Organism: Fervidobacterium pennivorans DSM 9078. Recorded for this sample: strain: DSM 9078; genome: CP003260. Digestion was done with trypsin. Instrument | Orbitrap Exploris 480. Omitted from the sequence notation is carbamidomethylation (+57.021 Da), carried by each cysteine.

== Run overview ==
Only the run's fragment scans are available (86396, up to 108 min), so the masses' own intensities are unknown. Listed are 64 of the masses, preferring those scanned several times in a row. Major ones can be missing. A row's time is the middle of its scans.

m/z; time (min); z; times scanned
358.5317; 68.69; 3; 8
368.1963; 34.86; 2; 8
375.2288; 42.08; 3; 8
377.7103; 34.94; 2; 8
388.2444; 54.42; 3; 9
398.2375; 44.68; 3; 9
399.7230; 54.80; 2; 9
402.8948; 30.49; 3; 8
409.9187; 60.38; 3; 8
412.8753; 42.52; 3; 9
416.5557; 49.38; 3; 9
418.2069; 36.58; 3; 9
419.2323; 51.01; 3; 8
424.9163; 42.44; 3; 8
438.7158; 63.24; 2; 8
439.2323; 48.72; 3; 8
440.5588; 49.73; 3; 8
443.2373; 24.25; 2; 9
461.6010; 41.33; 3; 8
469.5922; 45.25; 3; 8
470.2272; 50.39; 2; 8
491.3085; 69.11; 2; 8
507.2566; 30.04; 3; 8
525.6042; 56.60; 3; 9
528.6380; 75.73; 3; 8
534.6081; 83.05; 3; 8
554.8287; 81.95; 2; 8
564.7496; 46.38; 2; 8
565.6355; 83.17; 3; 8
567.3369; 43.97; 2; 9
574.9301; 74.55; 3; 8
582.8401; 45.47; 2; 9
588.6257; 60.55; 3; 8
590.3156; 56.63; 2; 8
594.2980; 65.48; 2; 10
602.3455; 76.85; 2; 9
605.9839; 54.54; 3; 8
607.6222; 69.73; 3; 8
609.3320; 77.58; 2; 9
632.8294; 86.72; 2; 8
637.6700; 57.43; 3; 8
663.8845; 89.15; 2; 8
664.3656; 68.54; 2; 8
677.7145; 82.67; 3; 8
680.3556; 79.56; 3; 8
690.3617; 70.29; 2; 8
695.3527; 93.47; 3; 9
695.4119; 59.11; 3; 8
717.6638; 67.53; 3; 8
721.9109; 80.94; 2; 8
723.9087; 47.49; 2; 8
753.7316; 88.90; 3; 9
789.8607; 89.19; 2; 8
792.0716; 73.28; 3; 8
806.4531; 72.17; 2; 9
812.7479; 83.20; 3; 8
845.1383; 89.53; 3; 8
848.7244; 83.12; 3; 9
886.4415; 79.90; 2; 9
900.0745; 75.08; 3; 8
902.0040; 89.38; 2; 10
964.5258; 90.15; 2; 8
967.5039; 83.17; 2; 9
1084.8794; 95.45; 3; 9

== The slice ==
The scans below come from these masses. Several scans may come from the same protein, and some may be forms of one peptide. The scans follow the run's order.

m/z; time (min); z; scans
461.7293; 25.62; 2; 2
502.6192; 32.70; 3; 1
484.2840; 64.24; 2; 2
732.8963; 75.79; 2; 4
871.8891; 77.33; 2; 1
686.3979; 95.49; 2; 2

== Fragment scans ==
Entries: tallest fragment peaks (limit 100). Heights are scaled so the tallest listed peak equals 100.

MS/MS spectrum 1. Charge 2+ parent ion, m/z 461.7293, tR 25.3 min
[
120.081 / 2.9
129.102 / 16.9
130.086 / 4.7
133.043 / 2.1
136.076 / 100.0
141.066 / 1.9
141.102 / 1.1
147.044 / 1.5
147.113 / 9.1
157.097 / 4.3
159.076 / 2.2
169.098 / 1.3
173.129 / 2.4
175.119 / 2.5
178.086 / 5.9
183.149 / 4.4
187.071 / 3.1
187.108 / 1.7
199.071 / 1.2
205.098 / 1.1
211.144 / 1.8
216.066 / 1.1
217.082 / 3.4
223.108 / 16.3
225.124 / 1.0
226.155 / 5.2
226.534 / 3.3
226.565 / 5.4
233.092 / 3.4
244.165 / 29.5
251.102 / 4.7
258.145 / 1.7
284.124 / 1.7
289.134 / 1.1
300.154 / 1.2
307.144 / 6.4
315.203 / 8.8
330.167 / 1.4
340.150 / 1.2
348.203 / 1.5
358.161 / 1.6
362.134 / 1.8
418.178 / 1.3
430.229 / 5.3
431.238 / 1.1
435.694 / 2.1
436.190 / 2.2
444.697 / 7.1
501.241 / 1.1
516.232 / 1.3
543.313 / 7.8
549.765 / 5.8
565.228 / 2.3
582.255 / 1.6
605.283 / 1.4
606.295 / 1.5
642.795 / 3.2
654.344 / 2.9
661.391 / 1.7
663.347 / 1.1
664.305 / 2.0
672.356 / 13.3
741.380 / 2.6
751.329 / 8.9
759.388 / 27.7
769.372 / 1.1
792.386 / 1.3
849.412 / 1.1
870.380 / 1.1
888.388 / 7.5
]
Fragment ions: imm(Y) 136.076 | y_2 244.165 | y_7 759.388 | y_1-H2O 129.102 | a_2 223.108 | y_6 672.356 | y_1 147.113 | y_3 315.203 | y_5 543.313 | y_4 430.229 | y_2-H2O 226.155 | b_2 251.102 | y_1-NH3 130.086 | SE internal 217.082 | b_2-H2O 233.092 | DA internal 187.071 | y_6-H2O 654.344 | y_7-H2O 741.380 | DA-CO internal 159.076 | b_3-H2O 362.134 | DAP internal 284.124 | ELD internal 358.161 | SEL internal 330.167 | AP internal 169.098 | LDA internal 300.154 | ELD-H2O internal 340.150 | SE-H2O internal 199.071 | AP-CO internal 141.102
Top candidate: YSELDAPK (very high)
Source protein: Cob(I)alamin adenosyltransferase (Ferpe_1707, H9UE21)

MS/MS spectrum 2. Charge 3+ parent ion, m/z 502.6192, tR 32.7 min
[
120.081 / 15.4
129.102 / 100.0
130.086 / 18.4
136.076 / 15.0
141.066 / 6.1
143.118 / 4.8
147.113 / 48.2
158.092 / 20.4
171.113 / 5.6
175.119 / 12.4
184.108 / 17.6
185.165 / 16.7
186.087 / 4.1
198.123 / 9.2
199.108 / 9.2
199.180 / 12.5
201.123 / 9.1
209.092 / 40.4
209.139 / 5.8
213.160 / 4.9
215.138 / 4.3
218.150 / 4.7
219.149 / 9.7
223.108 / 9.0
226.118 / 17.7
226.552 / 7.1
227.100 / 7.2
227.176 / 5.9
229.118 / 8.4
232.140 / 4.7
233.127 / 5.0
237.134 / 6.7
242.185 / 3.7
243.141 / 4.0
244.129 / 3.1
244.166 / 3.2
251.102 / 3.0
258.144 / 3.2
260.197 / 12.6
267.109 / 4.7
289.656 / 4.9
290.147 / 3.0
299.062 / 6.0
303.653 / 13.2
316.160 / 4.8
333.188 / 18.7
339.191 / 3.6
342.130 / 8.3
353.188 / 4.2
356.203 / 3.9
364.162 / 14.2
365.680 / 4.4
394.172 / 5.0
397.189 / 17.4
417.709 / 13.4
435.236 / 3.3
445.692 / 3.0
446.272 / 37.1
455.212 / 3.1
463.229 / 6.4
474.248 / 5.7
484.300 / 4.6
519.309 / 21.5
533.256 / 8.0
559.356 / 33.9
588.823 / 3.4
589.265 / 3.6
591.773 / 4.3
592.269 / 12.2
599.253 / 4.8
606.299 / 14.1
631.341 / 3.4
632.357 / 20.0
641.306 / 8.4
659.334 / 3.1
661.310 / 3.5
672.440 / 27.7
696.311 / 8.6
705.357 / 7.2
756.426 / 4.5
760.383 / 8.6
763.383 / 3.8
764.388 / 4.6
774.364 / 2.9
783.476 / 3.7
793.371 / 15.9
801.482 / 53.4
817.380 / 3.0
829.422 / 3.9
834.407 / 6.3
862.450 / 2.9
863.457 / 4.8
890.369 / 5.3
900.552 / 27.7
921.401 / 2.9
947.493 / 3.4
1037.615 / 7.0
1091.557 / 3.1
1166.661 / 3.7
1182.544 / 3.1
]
Fragment ions: y_7 801.482 | y_4 446.272 | y_5 559.356 | y_8 900.552 | y_6 672.440 | y_9^2 519.309 | y_1-NH3 158.092 | y_11^2 632.357 | y_3 333.188 | b_2-NH3 226.118 | PEH internal 364.162 | b_5 606.299 | b_7^2 417.709 | b_5^2 303.653 | y_1 175.119 | PEHVE internal 592.269 | PEHVEI internal 705.357 | y_9 1037.615 | PEHV internal 463.229 | b_7 834.407 | b_8^2 474.248 | y_3-NH3 316.160 | y_2 232.140 | b_6^2 353.188 | y_10 1166.661 | y_7-H2O 783.476 | b_8 947.493 | b_7-NH3 817.380
Top candidate: NKPEHVEIILTGR (very high)
Source protein: Cob(I)alamin adenosyltransferase (Ferpe_1707, H9UE21)

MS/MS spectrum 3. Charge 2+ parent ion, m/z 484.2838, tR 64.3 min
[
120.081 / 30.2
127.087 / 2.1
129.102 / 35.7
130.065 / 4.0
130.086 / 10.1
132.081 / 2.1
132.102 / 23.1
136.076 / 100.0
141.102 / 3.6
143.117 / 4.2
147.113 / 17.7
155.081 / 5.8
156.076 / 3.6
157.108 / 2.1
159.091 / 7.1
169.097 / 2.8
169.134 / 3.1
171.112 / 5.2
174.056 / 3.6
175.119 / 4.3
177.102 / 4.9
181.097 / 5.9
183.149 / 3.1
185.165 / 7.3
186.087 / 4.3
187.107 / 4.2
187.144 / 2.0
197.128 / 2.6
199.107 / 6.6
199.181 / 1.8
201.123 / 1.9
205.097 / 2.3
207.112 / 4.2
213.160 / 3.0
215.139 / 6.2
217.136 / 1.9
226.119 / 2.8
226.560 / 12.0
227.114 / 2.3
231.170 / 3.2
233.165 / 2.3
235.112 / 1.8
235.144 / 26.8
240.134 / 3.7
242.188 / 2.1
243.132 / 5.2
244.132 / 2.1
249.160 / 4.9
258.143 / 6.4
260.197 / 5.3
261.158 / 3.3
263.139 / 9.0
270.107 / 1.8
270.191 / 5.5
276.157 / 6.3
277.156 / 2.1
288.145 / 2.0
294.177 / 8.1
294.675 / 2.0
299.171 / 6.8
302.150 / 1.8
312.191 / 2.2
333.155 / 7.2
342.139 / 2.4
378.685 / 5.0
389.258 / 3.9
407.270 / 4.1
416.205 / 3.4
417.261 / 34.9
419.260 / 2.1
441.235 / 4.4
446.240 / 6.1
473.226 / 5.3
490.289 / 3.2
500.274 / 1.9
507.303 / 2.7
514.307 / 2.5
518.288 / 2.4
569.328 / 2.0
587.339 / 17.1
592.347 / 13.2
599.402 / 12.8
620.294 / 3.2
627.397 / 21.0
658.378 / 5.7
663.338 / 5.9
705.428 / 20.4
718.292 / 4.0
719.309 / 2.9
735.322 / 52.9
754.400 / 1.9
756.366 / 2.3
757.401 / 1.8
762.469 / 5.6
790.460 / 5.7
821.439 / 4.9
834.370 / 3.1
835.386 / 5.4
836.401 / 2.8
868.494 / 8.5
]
Fragment ions: imm(Y) 136.076 | y_1-H2O 129.102 | imm(F) 120.081 | a_2 235.144 | y_6 705.428 | y_1 147.113 | y_5 592.347 | y_1-NH3 130.086 | b_2 263.139 | y_7 868.494 | GQF internal 333.155 | IGQ internal 299.171 | IGQF internal 446.240 | y_2 260.197 | y_3 407.270 | y_3-H2O 389.258 | y_2-H2O 242.188
Top candidate: VYIGQFIK (very high)
Source protein: Cob(I)alamin adenosyltransferase (Ferpe_1707, H9UE21)

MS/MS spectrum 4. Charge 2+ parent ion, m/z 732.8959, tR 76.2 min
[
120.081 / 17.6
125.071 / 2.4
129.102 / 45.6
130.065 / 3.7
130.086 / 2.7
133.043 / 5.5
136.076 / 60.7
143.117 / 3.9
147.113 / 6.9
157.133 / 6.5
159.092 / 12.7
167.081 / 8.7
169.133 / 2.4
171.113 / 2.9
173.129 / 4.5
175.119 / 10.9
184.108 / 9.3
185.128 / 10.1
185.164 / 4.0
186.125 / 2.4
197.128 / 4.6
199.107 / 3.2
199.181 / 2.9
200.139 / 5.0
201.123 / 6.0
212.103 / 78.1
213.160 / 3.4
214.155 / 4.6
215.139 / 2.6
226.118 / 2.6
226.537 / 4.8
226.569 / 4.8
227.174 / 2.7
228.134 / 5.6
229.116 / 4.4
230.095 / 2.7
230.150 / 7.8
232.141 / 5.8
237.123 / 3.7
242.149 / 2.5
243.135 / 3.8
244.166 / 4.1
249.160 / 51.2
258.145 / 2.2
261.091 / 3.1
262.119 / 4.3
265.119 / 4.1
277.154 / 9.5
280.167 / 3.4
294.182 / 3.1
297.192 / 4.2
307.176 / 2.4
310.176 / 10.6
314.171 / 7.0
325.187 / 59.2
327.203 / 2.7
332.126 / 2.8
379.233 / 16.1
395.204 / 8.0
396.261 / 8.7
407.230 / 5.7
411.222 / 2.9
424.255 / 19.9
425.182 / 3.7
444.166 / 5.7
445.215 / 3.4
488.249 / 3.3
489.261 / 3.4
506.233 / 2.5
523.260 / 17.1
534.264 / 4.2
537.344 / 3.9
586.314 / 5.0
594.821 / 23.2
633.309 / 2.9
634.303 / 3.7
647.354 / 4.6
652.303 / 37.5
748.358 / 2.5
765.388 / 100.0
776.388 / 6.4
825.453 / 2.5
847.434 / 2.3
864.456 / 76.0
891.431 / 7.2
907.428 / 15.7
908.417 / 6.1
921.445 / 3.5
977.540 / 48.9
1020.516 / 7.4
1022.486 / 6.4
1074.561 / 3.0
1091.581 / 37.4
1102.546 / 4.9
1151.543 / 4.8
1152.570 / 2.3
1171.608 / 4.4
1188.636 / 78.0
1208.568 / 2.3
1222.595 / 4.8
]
Fragment ions: y_6 765.388 | PN internal 212.103 | y_10 1188.636 | y_7 864.456 | imm(Y) 136.076 | LPN internal 325.187 | a_2 249.160 | y_8 977.540 | y_5 652.303 | y_9 1091.581 | y_10^2 594.821 | PNLV internal 424.255 | y_4 523.260 | y_1 175.119 | b_2 277.154 | PN-CO internal 184.108 | y_3 395.204 | y_2 232.141 | NL internal 228.134 | y_10-NH3^2 586.314 | NL-CO internal 200.139 | y_10-NH3 1171.608 | LV-CO internal 185.164 | IE internal 243.135 | LV internal 213.160 | b_4 488.249 | y_9-NH3 1074.561 | NLV internal 327.203 | IE-CO internal 215.139 | y_6-NH3 748.358 | y_4-NH3 506.233 | y_7-NH3 847.434
Top candidate: YLPNLVIEQYGR (very high)
Source protein: Cob(I)alamin adenosyltransferase (Ferpe_1707, H9UE21)
Probable co-eluting peptide: IAEMIMELSNSAR, charge 2, m/z 732.86; its peaks: b_2 185.128 | b_3 314.171 | y_5 534.264 | y_7 776.388 | y_8 907.428 | y_9 1020.516

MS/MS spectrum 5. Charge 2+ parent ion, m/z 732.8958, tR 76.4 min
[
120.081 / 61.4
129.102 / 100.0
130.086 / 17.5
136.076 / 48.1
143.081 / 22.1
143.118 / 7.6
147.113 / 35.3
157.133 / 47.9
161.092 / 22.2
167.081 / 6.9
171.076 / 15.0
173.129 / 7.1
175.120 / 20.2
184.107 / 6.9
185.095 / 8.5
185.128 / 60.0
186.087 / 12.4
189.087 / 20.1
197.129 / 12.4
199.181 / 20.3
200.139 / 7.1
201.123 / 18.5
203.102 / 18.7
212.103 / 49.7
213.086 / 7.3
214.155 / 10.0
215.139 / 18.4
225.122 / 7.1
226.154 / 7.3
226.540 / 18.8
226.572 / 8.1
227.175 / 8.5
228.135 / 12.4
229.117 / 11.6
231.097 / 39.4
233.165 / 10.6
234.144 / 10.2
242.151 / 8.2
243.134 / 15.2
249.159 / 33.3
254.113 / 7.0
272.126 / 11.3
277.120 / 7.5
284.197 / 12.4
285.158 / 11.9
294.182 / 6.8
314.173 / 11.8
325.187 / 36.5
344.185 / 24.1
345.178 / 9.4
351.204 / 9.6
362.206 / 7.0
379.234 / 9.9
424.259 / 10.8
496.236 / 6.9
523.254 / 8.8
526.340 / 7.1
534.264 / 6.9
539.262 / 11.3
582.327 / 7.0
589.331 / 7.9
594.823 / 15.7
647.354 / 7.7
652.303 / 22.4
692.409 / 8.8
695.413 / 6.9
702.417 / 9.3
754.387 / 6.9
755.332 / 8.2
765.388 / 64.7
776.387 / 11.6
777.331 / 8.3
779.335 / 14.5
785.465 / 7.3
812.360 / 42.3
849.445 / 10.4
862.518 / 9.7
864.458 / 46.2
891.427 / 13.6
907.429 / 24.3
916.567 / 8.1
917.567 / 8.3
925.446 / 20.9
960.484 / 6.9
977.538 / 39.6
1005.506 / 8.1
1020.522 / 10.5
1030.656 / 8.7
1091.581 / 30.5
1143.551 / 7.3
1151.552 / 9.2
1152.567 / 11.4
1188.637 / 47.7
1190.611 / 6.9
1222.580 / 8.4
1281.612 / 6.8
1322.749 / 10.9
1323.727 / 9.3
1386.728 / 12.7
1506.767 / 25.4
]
The same precursor as scan 4 and at about the same time. Shared peaks include scan 4's y_4, y_5, y_6, y_7, y_8, y_9, y_10 and y_10^2.
Fragment ions: y_6 765.388 | imm(Y) 136.076 | y_10 1188.637 | y_7 864.458 | y_8 977.538 | LPN internal 325.187 | a_2 249.159 | y_9 1091.581 | y_5 652.303 | y_1 175.120 | y_10^2 594.823 | y_4 523.254
Top candidate: YLPNLVIEQYGR (very high)
Source protein: Cob(I)alamin adenosyltransferase (Ferpe_1707, H9UE21)
Probable co-eluting peptide: IAEMIMELSNSAR, charge 2, m/z 732.86; its peaks: b_2 185.128 | b_3 314.173 | y_5 534.264 | y_7 776.387 | y_8 907.429 | y_10 1151.552

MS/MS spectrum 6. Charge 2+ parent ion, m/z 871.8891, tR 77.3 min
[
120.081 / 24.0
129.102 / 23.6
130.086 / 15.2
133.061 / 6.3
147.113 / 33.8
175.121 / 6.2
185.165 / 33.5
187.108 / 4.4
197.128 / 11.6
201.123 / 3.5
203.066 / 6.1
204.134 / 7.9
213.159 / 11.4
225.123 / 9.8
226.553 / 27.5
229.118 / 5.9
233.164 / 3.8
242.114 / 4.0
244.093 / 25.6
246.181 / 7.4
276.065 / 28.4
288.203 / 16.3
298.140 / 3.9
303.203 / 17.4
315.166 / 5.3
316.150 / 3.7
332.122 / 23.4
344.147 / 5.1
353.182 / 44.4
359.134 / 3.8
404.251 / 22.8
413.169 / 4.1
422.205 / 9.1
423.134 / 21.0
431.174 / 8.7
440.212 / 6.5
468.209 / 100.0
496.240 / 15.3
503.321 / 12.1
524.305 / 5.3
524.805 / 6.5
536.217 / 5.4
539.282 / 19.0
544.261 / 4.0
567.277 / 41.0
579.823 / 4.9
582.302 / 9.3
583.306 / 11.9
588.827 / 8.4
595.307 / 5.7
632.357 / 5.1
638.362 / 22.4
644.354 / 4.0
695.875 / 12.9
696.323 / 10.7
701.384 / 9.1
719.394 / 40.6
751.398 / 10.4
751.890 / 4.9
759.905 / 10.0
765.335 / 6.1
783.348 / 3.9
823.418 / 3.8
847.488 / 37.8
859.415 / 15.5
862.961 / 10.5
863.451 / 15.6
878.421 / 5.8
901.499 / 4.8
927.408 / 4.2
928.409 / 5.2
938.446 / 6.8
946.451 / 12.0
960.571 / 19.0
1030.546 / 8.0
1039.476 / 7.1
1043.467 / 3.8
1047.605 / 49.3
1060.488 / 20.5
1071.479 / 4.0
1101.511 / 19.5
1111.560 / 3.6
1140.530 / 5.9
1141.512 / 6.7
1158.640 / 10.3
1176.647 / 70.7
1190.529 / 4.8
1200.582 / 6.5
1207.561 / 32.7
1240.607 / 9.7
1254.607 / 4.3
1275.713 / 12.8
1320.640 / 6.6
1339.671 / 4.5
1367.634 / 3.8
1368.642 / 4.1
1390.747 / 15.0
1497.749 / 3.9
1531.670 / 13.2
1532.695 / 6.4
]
Fragment ions: y_10 1207.561 | b_2 276.065 | imm(F) 120.081 | b_3 423.134 | y_9 1060.488 | y_2 288.203 | y_7 859.415 | y_8 946.451 | y_11 1320.640 | y_1 175.121 | b_4 536.217 | y_10-NH3 1190.529 | y_9-NH3 1043.467
Top candidate: DCFIFNSPTEEDIR (high)
Source protein: Cob(I)alamin adenosyltransferase (Ferpe_1707, H9UE21)

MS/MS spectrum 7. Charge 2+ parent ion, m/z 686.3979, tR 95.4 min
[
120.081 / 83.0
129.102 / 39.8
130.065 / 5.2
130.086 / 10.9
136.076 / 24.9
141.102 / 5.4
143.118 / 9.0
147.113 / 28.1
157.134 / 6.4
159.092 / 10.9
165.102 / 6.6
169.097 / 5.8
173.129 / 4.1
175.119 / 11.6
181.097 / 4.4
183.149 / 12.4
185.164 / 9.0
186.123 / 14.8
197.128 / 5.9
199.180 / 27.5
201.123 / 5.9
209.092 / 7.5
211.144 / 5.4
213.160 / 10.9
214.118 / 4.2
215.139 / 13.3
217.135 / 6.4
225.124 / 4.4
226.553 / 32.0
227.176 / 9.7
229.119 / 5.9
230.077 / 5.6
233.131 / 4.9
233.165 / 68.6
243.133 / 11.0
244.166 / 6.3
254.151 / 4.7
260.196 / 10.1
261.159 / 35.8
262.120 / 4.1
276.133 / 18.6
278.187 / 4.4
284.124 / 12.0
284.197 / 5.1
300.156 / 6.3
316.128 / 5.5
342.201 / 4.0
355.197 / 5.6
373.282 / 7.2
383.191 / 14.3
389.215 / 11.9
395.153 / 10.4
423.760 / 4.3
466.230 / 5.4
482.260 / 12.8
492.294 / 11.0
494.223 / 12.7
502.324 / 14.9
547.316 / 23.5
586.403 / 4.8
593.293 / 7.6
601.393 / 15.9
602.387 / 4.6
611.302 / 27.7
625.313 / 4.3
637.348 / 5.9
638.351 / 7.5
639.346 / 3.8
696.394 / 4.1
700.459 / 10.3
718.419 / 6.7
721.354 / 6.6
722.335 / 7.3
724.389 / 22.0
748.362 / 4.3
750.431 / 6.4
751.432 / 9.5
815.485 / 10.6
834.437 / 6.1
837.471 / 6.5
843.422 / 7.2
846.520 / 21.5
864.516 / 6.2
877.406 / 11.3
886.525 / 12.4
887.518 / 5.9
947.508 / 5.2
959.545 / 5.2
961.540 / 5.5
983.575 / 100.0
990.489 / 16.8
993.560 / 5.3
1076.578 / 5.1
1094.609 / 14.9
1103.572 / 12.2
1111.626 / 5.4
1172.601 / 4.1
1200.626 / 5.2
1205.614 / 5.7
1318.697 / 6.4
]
Fragment ions: y_9 983.575 | imm(F) 120.081 | a_2 233.165 | y_1-H2O 129.102 | b_2 261.159 | y_1 147.113 | PADVVE internal 611.302 | y_10-H2O^2 547.316 | y_5 601.393 | y_4 502.324 | PADV internal 383.191 | PADVV internal 482.260 | y_8 886.525 | PAD internal 284.124 | b_3 389.215 | y_9^2 492.294 | y_1-NH3 130.086 | y_7 815.485 | y_6 700.459 | y_2 260.196 | y_3 373.282 | y_10 1111.626 | VEI internal 342.201
Top candidate: LFQPADVVEILK (very high)
Source protein: Cob(I)alamin adenosyltransferase (Ferpe_1707, H9UE21)

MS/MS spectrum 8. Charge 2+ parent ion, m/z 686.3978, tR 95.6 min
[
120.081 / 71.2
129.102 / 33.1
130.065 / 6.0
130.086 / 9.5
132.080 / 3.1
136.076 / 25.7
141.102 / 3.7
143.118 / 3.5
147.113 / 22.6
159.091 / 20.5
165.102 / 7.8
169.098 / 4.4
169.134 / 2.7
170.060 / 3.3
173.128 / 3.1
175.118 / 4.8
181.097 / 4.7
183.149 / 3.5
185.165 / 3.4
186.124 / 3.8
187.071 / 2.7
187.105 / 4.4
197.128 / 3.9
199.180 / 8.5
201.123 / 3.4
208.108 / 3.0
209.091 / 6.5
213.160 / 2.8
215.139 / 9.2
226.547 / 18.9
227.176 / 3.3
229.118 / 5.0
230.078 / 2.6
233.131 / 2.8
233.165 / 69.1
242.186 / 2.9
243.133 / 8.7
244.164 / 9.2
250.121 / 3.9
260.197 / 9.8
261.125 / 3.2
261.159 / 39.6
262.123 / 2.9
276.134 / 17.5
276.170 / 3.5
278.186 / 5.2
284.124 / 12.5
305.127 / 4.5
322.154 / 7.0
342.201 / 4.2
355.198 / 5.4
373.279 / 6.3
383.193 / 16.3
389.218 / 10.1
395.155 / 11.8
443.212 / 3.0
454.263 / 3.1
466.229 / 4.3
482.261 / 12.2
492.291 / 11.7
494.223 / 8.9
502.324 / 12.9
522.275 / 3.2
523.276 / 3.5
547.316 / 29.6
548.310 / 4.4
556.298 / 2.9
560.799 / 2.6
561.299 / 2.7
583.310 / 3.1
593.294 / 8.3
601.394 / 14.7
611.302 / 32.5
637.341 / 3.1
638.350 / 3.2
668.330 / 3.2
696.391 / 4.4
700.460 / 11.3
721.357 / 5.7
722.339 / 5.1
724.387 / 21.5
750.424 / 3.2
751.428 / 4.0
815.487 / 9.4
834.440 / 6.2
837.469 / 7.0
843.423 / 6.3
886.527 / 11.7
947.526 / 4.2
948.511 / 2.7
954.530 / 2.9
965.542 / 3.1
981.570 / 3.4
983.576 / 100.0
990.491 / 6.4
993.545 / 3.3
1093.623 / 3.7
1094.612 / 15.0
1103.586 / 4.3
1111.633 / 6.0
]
Same precursor as scan 7 and at about the same time. Shared peaks include scan 7's y_4, y_5, y_6, y_7, y_8, y_9, y_9^2 and y_10.
Fragment ions: y_9 983.576 | imm(F) 120.081 | a_2 233.165 | b_2 261.159 | y_1-H2O 129.102 | PADVVE internal 611.302 | y_10-H2O^2 547.316 | y_1 147.113 | FQ internal 276.134 | PADV internal 383.193 | y_10-NH3 1094.612 | y_5 601.394 | y_4 502.324 | PAD internal 284.124 | PADVV internal 482.261 | y_9^2 492.291 | y_8 886.527 | y_6 700.460 | b_3 389.218 | y_2 260.197 | y_1-NH3 130.086 | y_7 815.487 | EI-CO internal 215.139 | EI internal 243.133 | IL-CO internal 199.180 | y_3 373.279 | y_10 1111.633 | VE internal 229.118 | PA internal 169.098 | VEI internal 342.201 | y_10-H2O 1093.623 | PA-CO internal 141.102 | VE-CO internal 201.123 | IL internal 227.176 | DVVE internal 443.212 | y_2-H2O 242.186 | AD internal 187.071
Top candidate: LFQPADVVEILK (very high)
Source protein: Cob(I)alamin adenosyltransferase (Ferpe_1707, H9UE21)

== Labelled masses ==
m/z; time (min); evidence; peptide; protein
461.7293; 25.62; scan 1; YSELDAPK; Cob(I)alamin adenosyltransferase (H9UE21)
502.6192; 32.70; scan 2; NKPEHVEIILTGR; Cob(I)alamin adenosyltransferase (H9UE21)
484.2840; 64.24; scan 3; VYIGQFIK; Cob(I)alamin adenosyltransferase (H9UE21)
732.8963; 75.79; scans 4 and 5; YLPNLVIEQYGR; Cob(I)alamin adenosyltransferase (H9UE21)
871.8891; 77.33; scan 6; DCFIFNSPTEEDIR; Cob(I)alamin adenosyltransferase (H9UE21)
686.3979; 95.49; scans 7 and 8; LFQPADVVEILK; Cob(I)alamin adenosyltransferase (H9UE21)

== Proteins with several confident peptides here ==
- Scans 1, 2, 3, 4, 5, 6, 7 and 8: 6 peptides of Cob(I)alamin adenosyltransferase (Ferpe_1707, H9UE21). These scans cover residues 41-48, 52-85 and 119-143 of its 178 residues.